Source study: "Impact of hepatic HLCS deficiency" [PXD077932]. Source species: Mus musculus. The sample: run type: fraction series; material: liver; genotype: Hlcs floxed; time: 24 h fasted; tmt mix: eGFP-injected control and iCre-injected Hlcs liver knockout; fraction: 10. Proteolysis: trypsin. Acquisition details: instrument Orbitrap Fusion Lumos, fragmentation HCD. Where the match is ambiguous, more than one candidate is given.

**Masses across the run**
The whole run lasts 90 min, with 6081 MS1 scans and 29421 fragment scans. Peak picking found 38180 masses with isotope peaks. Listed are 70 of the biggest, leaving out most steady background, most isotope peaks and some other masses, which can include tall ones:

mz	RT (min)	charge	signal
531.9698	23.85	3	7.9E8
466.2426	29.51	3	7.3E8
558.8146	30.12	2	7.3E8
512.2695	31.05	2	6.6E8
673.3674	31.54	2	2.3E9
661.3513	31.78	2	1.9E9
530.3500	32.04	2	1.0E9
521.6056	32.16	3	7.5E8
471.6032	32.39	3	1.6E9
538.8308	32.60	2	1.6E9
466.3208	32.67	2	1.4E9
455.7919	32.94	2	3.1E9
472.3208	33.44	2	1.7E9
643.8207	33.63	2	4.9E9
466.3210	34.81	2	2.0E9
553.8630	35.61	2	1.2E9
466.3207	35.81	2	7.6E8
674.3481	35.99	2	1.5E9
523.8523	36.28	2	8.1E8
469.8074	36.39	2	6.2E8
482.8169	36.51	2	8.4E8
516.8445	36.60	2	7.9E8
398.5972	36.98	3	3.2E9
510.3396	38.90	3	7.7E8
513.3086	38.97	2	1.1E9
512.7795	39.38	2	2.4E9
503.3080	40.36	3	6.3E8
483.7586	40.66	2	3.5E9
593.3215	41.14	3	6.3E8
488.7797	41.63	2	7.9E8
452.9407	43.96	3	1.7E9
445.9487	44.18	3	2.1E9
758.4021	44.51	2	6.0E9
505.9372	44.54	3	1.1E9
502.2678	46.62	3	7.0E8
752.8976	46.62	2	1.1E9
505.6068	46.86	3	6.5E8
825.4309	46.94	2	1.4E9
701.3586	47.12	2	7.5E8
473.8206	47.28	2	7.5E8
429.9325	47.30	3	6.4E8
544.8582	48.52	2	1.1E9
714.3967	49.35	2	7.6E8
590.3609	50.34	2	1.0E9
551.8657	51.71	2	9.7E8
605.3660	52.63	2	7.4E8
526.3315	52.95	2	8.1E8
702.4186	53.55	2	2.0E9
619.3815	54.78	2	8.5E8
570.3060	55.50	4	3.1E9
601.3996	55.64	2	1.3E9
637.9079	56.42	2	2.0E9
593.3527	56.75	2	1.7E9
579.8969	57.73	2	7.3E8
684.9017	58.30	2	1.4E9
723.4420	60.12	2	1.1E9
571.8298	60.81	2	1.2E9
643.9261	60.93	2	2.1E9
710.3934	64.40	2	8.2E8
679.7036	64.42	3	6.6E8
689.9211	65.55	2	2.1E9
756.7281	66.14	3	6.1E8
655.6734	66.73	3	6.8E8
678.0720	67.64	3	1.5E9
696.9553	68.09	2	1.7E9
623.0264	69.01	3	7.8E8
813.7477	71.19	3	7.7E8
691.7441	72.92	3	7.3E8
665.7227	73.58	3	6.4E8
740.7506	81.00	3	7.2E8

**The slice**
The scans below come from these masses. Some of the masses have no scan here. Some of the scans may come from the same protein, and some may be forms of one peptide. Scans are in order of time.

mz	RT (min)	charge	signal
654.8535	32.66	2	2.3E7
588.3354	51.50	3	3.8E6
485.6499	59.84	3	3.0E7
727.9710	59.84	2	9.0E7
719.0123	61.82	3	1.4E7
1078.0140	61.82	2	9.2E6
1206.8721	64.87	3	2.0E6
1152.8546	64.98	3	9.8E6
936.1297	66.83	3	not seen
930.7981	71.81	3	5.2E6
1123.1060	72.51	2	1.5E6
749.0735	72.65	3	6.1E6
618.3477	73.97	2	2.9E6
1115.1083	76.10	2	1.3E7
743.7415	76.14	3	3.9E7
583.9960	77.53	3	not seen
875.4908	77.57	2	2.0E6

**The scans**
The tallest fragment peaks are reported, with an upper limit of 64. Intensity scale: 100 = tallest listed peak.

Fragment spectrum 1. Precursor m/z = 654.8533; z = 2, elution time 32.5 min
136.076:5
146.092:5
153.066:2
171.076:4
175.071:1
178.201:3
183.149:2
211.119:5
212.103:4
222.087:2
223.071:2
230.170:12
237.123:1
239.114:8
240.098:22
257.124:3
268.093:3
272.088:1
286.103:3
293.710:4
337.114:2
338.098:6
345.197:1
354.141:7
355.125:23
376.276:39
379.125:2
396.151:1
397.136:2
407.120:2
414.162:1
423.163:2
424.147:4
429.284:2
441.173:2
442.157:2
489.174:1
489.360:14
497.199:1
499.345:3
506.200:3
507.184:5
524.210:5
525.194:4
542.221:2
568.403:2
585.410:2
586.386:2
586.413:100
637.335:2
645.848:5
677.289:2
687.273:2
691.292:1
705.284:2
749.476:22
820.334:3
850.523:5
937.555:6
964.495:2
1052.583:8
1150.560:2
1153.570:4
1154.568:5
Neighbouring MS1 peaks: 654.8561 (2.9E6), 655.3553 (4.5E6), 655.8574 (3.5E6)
Sequence: QQDSTYPIK(+229.16)
Est. probability: 0.99
Peak labels: 376.276 (y1) | 489.360 (y2) | 586.413 (y3) | 749.476 (y4) | 850.523 (y5) | 937.555 (y6) | 1052.583 (y7) | 257.124 (b2) | 568.403 (y3-H2O) | 239.114 (b2-H2O) | 240.098 (b2-NH3) | 354.141 (b3-H2O) | 355.125 (b3-NH3) | 441.173 (b4-H2O) | 442.157 (b4-NH3) | 542.221 (b5-H2O) | 705.284 (b6-H2O) | 645.848 (precursor-H2O²⁺) | 136.076 (imm. Y) | 230.170 (whole tag)

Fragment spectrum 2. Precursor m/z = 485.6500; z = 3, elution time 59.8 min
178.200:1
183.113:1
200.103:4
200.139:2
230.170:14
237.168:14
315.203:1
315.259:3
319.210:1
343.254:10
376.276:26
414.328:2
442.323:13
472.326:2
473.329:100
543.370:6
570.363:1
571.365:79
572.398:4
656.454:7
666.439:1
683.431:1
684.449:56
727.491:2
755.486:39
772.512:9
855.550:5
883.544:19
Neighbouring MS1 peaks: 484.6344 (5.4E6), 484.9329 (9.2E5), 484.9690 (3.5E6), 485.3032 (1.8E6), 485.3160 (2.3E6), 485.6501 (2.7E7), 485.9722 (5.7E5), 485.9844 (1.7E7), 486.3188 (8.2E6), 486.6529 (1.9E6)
Sequence: (+229.16)-LVEIAQVPK(+229.16)
Est. probability: 0.99
Peak labels: 376.276 (y1) | 473.329 (y2) | 237.168 (y2²⁺) | 572.398 (y3) | 343.254 (b1) | 442.323 (b2) | 571.365 (b3) | 684.449 (b4) | 755.486 (b5) | 883.544 (b6) | 683.431 (y4-NH3) | 666.439 (b4-H2O) | 315.259 (a1) | 414.328 (a2) | 543.370 (a3) | 656.454 (a4) | 727.491 (a5) | 855.550 (a6) | 200.103 (internal AQ) | 230.170 (whole tag)

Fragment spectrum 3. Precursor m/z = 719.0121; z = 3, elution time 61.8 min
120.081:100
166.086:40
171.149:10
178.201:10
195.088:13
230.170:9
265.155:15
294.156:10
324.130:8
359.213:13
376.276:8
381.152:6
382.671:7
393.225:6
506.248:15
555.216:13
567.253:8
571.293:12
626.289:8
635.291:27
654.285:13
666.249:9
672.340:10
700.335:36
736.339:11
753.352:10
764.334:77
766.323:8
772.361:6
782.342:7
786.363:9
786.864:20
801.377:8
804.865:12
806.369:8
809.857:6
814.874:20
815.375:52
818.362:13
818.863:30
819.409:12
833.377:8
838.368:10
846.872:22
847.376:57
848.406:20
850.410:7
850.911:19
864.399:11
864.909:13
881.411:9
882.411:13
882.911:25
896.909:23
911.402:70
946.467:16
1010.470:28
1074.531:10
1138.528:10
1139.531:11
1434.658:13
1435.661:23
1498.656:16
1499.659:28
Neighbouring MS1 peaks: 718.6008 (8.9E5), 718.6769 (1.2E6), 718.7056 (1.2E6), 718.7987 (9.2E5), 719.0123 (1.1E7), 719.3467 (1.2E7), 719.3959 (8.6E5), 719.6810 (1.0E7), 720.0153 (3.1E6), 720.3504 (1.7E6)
Sequence: (+229.16)-EM(+15.99)EEFVQSSGEHGVVVF
Est. probability: 0.99
Peak labels: 166.086 (y1) | 265.155 (y2) | 359.213 (b1) | 506.248 (b2) | 635.291 (b3) | 764.334 (b4) | 911.402 (b5) | 1010.470 (b6) | 1138.528 (b7) | 1498.656 (b11) | 818.362 (b12²⁺) | 846.872 (b13²⁺) | 571.293 (b3-CH4SO) | 700.335 (b4-CH4SO) | 946.467 (b6-CH4SO) | 1074.531 (b7-CH4SO) | 1434.658 (b11-CH4SO) | 736.339 (a4) | 294.156 (internal HGV) | 324.130 (internal GEH) | 381.152 (internal GEHG) | 393.225 (internal HGVV) | 120.081 (imm. F) | 230.170 (whole tag) | 1139.531 (b7 iso1) | 1499.659 (b11 iso1)

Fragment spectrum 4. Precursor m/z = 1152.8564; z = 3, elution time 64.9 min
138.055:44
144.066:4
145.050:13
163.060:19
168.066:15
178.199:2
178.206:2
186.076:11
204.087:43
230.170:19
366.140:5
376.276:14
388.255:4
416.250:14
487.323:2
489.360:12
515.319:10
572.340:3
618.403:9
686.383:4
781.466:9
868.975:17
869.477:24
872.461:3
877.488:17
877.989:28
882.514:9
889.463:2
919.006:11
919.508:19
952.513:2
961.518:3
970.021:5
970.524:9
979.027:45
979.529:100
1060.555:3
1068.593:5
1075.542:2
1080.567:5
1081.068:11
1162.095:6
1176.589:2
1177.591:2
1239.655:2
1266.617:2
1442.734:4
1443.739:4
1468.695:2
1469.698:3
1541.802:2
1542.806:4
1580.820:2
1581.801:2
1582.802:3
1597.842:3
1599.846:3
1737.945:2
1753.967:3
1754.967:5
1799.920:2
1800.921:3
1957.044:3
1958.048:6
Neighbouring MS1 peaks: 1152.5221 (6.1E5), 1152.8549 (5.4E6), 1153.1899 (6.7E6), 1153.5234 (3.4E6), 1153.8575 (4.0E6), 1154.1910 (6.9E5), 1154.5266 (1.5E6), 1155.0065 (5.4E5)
Sequence: (+229.16)-WVGN(+1702.58)WTYELK(+229.16)
Est. probability: 0.90
Peak labels: 376.276 (y1) | 489.360 (y2) | 618.403 (y3) | 781.466 (y4) | 882.514 (y5) | 1068.593 (y6) | 1239.655 (y8) | 416.250 (b1) | 515.319 (b2) | 572.340 (b3) | 686.383 (b4) | 872.461 (b5) | 388.255 (a1) | 487.323 (a2) | 138.055 (HexNAc fragment oxonium) | 144.066 (HexNAc fragment oxonium) | 168.066 (HexNAc-2H2O oxonium) | 186.076 (HexNAc-H2O oxonium) | 204.087 (HexNAc oxonium) | 366.140 (HexHexNAc oxonium) | 877.488 (Y0²⁺) | 979.027 (Y1²⁺) | 1080.567 (Y2²⁺) | 1753.967 (Y0) | 1957.044 (Y1) | 230.170 (whole tag) | 877.989 (Y0²⁺ iso1) | 979.529 (Y1²⁺ iso1) | 1081.068 (Y2²⁺ iso1) | 1754.967 (Y0 iso1) | 1958.048 (Y1 iso1)

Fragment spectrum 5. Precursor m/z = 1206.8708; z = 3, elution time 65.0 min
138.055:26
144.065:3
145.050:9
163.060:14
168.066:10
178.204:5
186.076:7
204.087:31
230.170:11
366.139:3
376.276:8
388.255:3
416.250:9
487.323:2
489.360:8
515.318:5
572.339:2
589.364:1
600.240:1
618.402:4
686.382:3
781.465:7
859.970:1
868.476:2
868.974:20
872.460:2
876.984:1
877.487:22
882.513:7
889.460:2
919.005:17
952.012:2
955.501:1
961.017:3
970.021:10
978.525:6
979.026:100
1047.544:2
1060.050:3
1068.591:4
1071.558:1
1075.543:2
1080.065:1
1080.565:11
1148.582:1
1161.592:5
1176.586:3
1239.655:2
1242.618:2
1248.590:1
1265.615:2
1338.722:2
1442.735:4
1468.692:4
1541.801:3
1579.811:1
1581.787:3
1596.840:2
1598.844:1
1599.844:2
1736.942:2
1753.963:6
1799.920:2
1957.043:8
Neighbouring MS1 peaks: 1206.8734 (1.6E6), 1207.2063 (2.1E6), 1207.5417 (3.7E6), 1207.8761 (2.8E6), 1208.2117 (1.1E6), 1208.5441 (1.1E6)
Sequence: (+229.16)-WVGN(+1864.63)WTYELK(+229.16)
Est. probability: 0.90
Peak labels: 376.276 (y1) | 489.360 (y2) | 618.402 (y3) | 781.465 (y4) | 882.513 (y5) | 1068.591 (y6) | 1239.655 (y8) | 1338.722 (y9) | 416.250 (b1) | 515.318 (b2) | 572.339 (b3) | 686.382 (b4) | 872.460 (b5) | 1265.615 (b8) | 955.501 (b6-H2O) | 1248.590 (b8-NH3) | 388.255 (a1) | 487.323 (a2) | 138.055 (HexNAc fragment oxonium) | 144.065 (HexNAc fragment oxonium) | 168.066 (HexNAc-2H2O oxonium) | 186.076 (HexNAc-H2O oxonium) | 204.087 (HexNAc oxonium) | 366.139 (HexHexNAc oxonium) | 877.487 (Y0²⁺) | 979.026 (Y1²⁺) | 1080.565 (Y2²⁺) | 1161.592 (Y3²⁺) | 1242.618 (Y4²⁺) | 1753.963 (Y0) | 1957.043 (Y1) | 230.170 (whole tag)

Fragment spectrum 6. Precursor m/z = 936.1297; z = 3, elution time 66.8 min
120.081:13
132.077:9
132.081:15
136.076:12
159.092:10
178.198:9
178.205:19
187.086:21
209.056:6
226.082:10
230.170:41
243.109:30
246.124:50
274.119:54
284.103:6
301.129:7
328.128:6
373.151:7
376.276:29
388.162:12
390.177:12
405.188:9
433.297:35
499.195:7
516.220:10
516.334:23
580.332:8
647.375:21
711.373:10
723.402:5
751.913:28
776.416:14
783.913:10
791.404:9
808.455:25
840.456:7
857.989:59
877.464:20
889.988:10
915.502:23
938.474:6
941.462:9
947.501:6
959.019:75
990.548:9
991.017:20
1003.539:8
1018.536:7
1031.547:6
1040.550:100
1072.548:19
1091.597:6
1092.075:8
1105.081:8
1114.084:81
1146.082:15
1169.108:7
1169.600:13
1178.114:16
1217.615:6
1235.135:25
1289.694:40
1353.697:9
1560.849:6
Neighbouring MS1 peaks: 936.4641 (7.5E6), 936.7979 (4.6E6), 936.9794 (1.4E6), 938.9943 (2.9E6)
Sequence: SWNQFYSDVLGRPTTLTEMM(+15.99)GK(+229.16)
Est. probability: 0.95
Peak labels: 376.276 (y1) | 433.297 (y2) | 580.332 (y3) | 711.373 (y4) | 941.462 (y6) | 1353.697 (y10) | 783.913 (y12²⁺) | 840.456 (y13²⁺) | 889.988 (y14²⁺) | 947.501 (y15²⁺) | 991.017 (y16²⁺) | 1072.548 (y17²⁺) | 1146.082 (y18²⁺) | 274.119 (b2) | 388.162 (b3) | 516.220 (b4) | 516.334 (y3-CH4SO) | 647.375 (y4-CH4SO) | 776.416 (y5-CH4SO) | 877.464 (y6-CH4SO) | 990.548 (y7-CH4SO) | 1091.597 (y8-CH4SO) | 1289.694 (y10-CH4SO) | 751.913 (y12-CH4SO²⁺) | 808.455 (y13-CH4SO²⁺) | 857.989 (y14-CH4SO²⁺) | 915.502 (y15-CH4SO²⁺) | 959.019 (y16-CH4SO²⁺) | 1040.550 (y17-CH4SO²⁺) | 1114.084 (y18-CH4SO²⁺) | 499.195 (b4-NH3) | 246.124 (a2) | 390.177 (internal NQF) | 120.081 (imm. F) | 136.076 (imm. Y) | 159.092 (imm. W) | 230.170 (whole tag)

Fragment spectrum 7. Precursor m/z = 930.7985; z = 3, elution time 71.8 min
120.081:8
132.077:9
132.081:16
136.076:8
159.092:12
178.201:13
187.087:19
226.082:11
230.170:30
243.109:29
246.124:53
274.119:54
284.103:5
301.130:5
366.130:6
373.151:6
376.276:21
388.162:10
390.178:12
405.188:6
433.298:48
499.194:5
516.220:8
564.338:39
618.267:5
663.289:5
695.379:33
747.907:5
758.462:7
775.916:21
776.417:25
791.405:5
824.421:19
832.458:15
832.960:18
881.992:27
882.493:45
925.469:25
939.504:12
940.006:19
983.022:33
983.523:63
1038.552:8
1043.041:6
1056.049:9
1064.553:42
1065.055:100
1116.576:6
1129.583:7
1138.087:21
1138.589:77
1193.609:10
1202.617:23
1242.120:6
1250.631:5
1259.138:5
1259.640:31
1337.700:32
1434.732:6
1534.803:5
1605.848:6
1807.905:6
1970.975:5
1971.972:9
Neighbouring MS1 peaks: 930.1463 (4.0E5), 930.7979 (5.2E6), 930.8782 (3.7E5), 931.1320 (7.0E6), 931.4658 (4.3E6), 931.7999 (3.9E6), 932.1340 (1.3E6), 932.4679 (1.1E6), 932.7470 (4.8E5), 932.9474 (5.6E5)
Compared with scan 6, this peptide measures about 15.99 Da lighter. Recurring here: that scan's b2, b3, b4, y1 and y2. Moved by the same mass, divided by the ion's charge: scan 6's y3 to 564.338, y4 to 695.379, y6 to 925.469, y10 to 1337.700, y12²⁺ to 775.916.
Sequence: SWNQFYSDVLGRPTTLTEMMGK(+229.16)
Est. probability: 0.99
Peak labels: 376.276 (y1) | 433.298 (y2) | 564.338 (y3) | 695.379 (y4) | 824.421 (y5) | 925.469 (y6) | 1038.552 (y7) | 1337.700 (y10) | 775.916 (y12²⁺) | 832.458 (y13²⁺) | 881.992 (y14²⁺) | 939.504 (y15²⁺) | 983.022 (y16²⁺) | 1064.553 (y17²⁺) | 1138.087 (y18²⁺) | 1259.138 (y20²⁺) | 274.119 (b2) | 388.162 (b3) | 516.220 (b4) | 663.289 (b5) | 1056.049 (y17-NH3²⁺) | 1129.583 (y18-NH3²⁺) | 1193.609 (y19-NH3²⁺) | 1250.631 (y20-NH3²⁺) | 499.194 (b4-NH3) | 246.124 (a2) | 243.109 (internal NQ) | 301.130 (internal WN) | 366.130 (internal YSD) | 390.178 (internal NQF) | 120.081 (imm. F) | 136.076 (imm. Y) | 159.092 (imm. W) | 230.170 (whole tag) | 776.417 (y12²⁺ iso1) | 832.960 (y13²⁺ iso1) | 882.493 (y14²⁺ iso1) | 940.006 (y15²⁺ iso1) | 983.523 (y16²⁺ iso1) | 1065.055 (y17²⁺ iso1)

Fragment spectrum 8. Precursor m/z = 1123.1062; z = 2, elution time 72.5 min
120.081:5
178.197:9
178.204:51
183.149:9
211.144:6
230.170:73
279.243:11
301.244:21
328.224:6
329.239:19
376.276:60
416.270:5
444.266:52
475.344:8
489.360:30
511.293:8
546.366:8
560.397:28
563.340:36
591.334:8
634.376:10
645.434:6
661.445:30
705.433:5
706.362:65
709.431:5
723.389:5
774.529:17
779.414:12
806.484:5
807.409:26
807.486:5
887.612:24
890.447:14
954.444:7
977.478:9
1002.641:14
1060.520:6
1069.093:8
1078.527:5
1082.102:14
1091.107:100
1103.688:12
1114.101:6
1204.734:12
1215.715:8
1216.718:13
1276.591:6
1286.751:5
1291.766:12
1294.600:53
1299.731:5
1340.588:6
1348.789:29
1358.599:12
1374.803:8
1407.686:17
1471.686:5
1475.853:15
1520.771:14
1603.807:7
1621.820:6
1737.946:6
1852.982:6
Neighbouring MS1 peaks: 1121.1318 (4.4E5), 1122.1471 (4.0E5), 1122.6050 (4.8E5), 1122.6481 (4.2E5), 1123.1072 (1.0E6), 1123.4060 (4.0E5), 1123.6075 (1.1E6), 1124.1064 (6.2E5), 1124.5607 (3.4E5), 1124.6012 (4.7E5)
Sequence: (+229.16)-VDFDTM(+15.99)STTDLLTALK(+229.16)
Est. probability: 0.99
Peak labels: 376.276 (y1) | 489.360 (y2) | 560.397 (y3) | 661.445 (y4) | 774.529 (y5) | 887.612 (y6) | 1002.641 (y7) | 1103.688 (y8) | 1204.734 (y9) | 1291.766 (y10) | 329.239 (b1) | 444.266 (b2) | 591.334 (b3) | 706.362 (b4) | 807.409 (b5) | 954.444 (b6) | 1358.599 (b10) | 1471.686 (b11) | 1374.803 (y11-CH4SO) | 1475.853 (y12-CH4SO) | 1737.946 (y14-CH4SO) | 1852.982 (y15-CH4SO) | 890.447 (b6-CH4SO) | 977.478 (b7-CH4SO) | 1078.527 (b8-CH4SO) | 1294.600 (b10-CH4SO) | 1340.588 (b10-H2O) | 1407.686 (b11-CH4SO) | 1520.771 (b12-CH4SO) | 1621.820 (b13-CH4SO) | 301.244 (a1) | 416.270 (a2) | 563.340 (a3) | 779.414 (a5) | 1091.107 (precursor-CH4SO²⁺) | 1114.101 (precursor-H2O²⁺) | 328.224 (internal LLT) | 120.081 (imm. F) | 230.170 (whole tag)

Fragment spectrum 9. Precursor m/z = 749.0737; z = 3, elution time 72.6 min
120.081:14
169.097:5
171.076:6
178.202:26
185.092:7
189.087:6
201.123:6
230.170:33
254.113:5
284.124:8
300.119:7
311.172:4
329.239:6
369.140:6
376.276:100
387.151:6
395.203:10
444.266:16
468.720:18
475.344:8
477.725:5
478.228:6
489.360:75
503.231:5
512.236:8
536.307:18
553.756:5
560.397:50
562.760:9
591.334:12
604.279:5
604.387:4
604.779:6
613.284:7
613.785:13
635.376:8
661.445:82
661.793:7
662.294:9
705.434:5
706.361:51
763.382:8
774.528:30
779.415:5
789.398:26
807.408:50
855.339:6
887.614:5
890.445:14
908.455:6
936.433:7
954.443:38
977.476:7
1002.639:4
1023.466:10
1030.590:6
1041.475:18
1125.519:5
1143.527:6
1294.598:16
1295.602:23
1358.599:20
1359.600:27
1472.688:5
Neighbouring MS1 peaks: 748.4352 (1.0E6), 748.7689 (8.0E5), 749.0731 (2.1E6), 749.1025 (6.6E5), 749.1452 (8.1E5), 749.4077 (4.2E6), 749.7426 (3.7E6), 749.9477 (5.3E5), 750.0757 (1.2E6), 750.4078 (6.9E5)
Same neutral mass as scan 8, in a different charge state and at about the same time. Recurring here: that scan's b10, y1, y2, y3, y4, y5, y6 and y7.
Sequence: (+229.16)-VDFDTM(+15.99)STTDLLTALK(+229.16)
Est. probability: 0.99
Peak labels: 376.276 (y1) | 489.360 (y2) | 560.397 (y3) | 661.445 (y4) | 774.528 (y5) | 887.614 (y6) | 1002.639 (y7) | 329.239 (b1) | 444.266 (b2) | 591.334 (b3) | 706.361 (b4) | 807.408 (b5) | 954.443 (b6) | 1041.475 (b7) | 1358.599 (b10) | 789.398 (b5-H2O) | 890.445 (b6-CH4SO) | 936.433 (b6-H2O) | 977.476 (b7-CH4SO) | 1023.466 (b7-H2O) | 1294.598 (b10-CH4SO) | 779.415 (a5) | 171.076 (internal ST-H2O) | 189.087 (internal ST) | 120.081 (imm. F) | 230.170 (whole tag) | 1295.602 (b10-CH4SO iso1) | 1359.600 (b10 iso1)

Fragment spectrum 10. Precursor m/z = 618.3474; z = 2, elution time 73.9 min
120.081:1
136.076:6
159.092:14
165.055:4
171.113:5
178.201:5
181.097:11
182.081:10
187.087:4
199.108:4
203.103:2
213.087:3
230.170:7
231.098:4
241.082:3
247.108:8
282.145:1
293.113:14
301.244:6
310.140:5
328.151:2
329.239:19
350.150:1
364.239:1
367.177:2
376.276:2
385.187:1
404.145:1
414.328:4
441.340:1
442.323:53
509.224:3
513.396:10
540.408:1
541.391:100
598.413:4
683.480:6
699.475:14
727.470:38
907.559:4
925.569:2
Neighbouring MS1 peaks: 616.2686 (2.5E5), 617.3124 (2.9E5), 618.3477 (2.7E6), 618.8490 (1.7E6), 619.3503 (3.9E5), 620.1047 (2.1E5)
Sequence: (+229.16)-VLVWPTEY
Est. probability: 0.99
Peak labels: 182.081 (y1) | 509.224 (y4) | 329.239 (b1) | 442.323 (b2) | 541.391 (b3) | 727.470 (b4) | 925.569 (b6) | 293.113 (y2-H2O) | 907.559 (b6-H2O) | 301.244 (a1) | 414.328 (a2) | 513.396 (a3) | 699.475 (a4) | 171.113 (internal PT-CO) | 181.097 (internal PT-H2O) | 199.108 (internal PT) | 203.103 (internal TE-CO) | 213.087 (internal TE-H2O) | 231.098 (internal TE) | 310.140 (internal PTE-H2O) | 328.151 (internal PTE) | 367.177 (internal WPT-H2O) | 385.187 (internal WPT) | 136.076 (imm. Y) | 159.092 (imm. W) | 230.170 (whole tag)

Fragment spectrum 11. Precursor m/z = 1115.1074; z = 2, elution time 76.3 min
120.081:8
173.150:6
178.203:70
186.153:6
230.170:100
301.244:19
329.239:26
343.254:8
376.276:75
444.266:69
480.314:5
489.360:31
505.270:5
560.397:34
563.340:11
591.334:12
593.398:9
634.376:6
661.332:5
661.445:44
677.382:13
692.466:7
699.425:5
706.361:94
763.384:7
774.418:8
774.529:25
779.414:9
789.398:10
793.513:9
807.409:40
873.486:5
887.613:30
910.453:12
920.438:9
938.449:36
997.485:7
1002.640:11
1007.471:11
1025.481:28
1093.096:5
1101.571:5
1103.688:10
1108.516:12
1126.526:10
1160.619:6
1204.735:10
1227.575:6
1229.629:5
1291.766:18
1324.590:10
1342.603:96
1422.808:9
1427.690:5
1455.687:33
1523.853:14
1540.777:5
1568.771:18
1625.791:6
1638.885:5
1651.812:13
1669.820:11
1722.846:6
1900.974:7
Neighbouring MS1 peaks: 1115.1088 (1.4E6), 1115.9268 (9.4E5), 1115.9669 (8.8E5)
Relative to scan 8, this peptide measures about 16.00 Da lighter. Recurring here: that scan's y3, y4, y5, y6, y7, y8, y9 and y10. Shifted by that mass: scan 8's b6 to 938.449, b10 to 1342.603, b11 to 1455.687.
Sequence: (+229.16)-VDFDTMSTTDLLTALK(+229.16)
Est. probability: 0.99
Peak labels: 376.276 (y1) | 489.360 (y2) | 560.397 (y3) | 661.445 (y4) | 774.529 (y5) | 887.613 (y6) | 1002.640 (y7) | 1103.688 (y8) | 1204.735 (y9) | 1291.766 (y10) | 1422.808 (y11) | 1523.853 (y12) | 1638.885 (y13) | 1900.974 (y15) | 329.239 (b1) | 444.266 (b2) | 591.334 (b3) | 706.361 (b4) | 807.409 (b5) | 938.449 (b6) | 1025.481 (b7) | 1126.526 (b8) | 1227.575 (b9) | 1342.603 (b10) | 1455.687 (b11) | 1568.771 (b12) | 1669.820 (b13) | 789.398 (b5-H2O) | 920.438 (b6-H2O) | 1007.471 (b7-H2O) | 1108.516 (b8-H2O) | 1324.590 (b10-H2O) | 1651.812 (b13-H2O) | 1722.846 (b14-H2O) | 301.244 (a1) | 563.340 (a3) | 779.414 (a5) | 910.453 (a6) | 997.485 (a7) | 1427.690 (a11) | 1540.777 (a12) | 120.081 (imm. F) | 230.170 (whole tag)

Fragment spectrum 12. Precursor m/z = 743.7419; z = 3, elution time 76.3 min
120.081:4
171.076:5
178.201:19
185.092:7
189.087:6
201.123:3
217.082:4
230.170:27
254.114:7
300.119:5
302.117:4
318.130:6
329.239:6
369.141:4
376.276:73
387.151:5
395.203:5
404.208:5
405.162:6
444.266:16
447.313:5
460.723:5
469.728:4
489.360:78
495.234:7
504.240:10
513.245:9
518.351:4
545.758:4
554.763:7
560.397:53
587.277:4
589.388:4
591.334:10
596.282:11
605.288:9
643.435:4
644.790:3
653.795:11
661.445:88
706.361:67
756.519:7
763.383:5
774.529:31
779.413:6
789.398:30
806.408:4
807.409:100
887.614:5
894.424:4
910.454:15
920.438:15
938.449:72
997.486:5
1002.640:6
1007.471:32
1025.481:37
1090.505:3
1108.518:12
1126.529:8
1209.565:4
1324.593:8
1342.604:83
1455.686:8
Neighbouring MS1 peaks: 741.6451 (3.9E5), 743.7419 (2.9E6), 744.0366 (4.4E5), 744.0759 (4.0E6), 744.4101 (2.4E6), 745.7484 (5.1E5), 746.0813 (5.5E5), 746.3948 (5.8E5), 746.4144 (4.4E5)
Same neutral mass as scan 11, at another charge and at about the same time. Shared peaks include that scan's b11, y1, y2, y3, y4, y5, y6 and y7.
Sequence: (+229.16)-VDFDTMSTTDLLTALK(+229.16)
Est. probability: 0.99
Peak labels: 376.276 (y1) | 489.360 (y2) | 560.397 (y3) | 661.445 (y4) | 774.529 (y5) | 887.614 (y6) | 1002.640 (y7) | 329.239 (b1) | 444.266 (b2) | 591.334 (b3) | 706.361 (b4) | 807.409 (b5) | 938.449 (b6) | 1025.481 (b7) | 1126.529 (b8) | 1342.604 (b10) | 1455.686 (b11) | 643.435 (y4-H2O) | 756.519 (y5-H2O) | 789.398 (b5-H2O) | 920.438 (b6-H2O) | 1007.471 (b7-H2O) | 1108.518 (b8-H2O) | 1209.565 (b9-H2O) | 1324.593 (b10-H2O) | 779.413 (a5) | 910.454 (a6) | 997.486 (a7) | 171.076 (internal ST-H2O) | 189.087 (internal ST) | 217.082 (internal DT) | 300.119 (internal TTD-H2O) | 318.130 (internal TTD) | 405.162 (internal STTD) | 120.081 (imm. F) | 230.170 (whole tag)

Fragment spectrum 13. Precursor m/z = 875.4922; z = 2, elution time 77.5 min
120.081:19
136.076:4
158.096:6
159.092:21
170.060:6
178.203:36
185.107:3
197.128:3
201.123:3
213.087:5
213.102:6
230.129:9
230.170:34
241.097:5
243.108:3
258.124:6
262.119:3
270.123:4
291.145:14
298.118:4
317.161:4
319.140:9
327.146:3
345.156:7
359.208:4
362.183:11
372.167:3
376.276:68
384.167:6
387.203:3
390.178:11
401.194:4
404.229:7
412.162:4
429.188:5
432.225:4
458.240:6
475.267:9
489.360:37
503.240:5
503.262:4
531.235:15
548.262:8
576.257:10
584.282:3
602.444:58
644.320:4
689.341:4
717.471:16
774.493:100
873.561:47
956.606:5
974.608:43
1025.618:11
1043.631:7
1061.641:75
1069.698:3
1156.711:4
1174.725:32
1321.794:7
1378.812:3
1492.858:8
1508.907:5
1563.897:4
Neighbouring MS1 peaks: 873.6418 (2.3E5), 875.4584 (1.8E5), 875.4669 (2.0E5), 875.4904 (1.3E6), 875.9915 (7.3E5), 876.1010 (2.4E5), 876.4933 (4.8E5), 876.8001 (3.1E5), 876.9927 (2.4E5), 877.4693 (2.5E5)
Sequence: WAGGGFLSTVGDLLK(+229.16)
Est. probability: 0.99
Peak labels: 376.276 (y1) | 489.360 (y2) | 602.444 (y3) | 717.471 (y4) | 774.493 (y5) | 873.561 (y6) | 974.608 (y7) | 1061.641 (y8) | 1174.725 (y9) | 1321.794 (y10) | 1378.812 (y11) | 1492.858 (y13) | 1563.897 (y14) | 258.124 (b2) | 372.167 (b4) | 429.188 (b5) | 576.257 (b6) | 689.341 (b7) | 956.606 (y7-H2O) | 1043.631 (y8-H2O) | 1156.711 (y9-H2O) | 230.129 (a2) | 401.194 (a5) | 548.262 (a6) | 201.123 (internal LS) | 243.108 (internal AGGG) | 262.119 (internal GGF) | 319.140 (internal GGGF) | 120.081 (imm. F) | 159.092 (imm. W) | 230.170 (whole tag)

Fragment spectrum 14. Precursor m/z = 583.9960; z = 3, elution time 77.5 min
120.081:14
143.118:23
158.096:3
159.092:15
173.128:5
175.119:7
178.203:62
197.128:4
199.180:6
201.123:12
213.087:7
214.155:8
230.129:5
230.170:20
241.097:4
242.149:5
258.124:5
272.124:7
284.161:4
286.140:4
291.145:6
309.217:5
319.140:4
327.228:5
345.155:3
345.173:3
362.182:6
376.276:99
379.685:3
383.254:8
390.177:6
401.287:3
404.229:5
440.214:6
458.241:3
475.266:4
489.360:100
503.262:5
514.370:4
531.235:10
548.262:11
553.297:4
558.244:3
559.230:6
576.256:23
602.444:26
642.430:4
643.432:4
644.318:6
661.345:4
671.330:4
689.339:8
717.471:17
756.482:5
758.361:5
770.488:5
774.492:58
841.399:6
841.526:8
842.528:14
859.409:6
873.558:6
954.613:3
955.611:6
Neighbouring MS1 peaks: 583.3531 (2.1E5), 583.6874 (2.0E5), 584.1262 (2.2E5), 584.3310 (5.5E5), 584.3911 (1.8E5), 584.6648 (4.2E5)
Same neutral mass as scan 13, at another charge and at about the same time. The peaks in common include scan 13's b6, b7, y1, y2, y3, y4, y5 and y6.
Sequence: WAGGGFLSTVGDLLK(+229.16)
Est. probability: 0.99
Peak labels: 376.276 (y1) | 489.360 (y2) | 602.444 (y3) | 717.471 (y4) | 774.492 (y5) | 873.558 (y6) | 258.124 (b2) | 576.256 (b6) | 689.339 (b7) | 756.482 (y5-H2O) | 558.244 (b6-H2O) | 671.330 (b7-H2O) | 758.361 (b8-H2O) | 859.409 (b9-H2O) | 230.129 (a2) | 548.262 (a6) | 661.345 (a7) | 173.128 (internal LS-CO) | 201.123 (internal LS) | 272.124 (internal VGD) | 286.140 (internal GDL) | 319.140 (internal GGGF) | 120.081 (imm. F) | 159.092 (imm. W) | 230.170 (whole tag)

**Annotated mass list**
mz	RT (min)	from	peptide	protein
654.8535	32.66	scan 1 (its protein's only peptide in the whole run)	QQDSTYPIK(+229.16)	Stt3a (rests on one peptide)
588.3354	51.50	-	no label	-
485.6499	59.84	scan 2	(+229.16)-LVEIAQVPK(+229.16)	Ugp2
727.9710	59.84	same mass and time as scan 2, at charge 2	(+229.16)-LVEIAQVPK(+229.16)	Ugp2
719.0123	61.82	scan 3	(+229.16)-EM(+15.99)EEFVQSSGEHGVVVF	Ugt2b1
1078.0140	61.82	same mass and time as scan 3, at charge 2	(+229.16)-EM(+15.99)EEFVQSSGEHGVVVF	Ugt2b1
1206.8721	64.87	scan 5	(+229.16)-WVGN(+1864.63)WTYELK(+229.16)	Ugt2b1
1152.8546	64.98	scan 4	(+229.16)-WVGN(+1702.58)WTYELK(+229.16)	Ugt2b1
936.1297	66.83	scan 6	SWNQFYSDVLGRPTTLTEMM(+15.99)GK(+229.16)	Ugt2b1
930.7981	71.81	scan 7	SWNQFYSDVLGRPTTLTEMMGK(+229.16)	Ugt2b1
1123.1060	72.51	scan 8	(+229.16)-VDFDTM(+15.99)STTDLLTALK(+229.16)	Ugt2b1
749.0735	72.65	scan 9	(+229.16)-VDFDTM(+15.99)STTDLLTALK(+229.16)	Ugt2b1
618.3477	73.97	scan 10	(+229.16)-VLVWPTEY	Ugt2b1
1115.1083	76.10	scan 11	(+229.16)-VDFDTMSTTDLLTALK(+229.16)	Ugt2b1
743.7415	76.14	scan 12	(+229.16)-VDFDTMSTTDLLTALK(+229.16)	Ugt2b1
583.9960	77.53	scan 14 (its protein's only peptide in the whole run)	WAGGGFLSTVGDLLK(+229.16)	Lactb (rests on one peptide)
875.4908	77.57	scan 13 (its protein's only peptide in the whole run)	WAGGGFLSTVGDLLK(+229.16)	Lactb (rests on one peptide)

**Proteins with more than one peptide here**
- Scans 3, 4, 5, 6, 7, 8, 9, 10, 11 and 12: 5 peptides of UDP-glucuronosyltransferase (Ugt2b1, Q8R084). These scans cover residues 26-33, 93-102, 232-253, 292-308 and 416-431 of its 529 residues.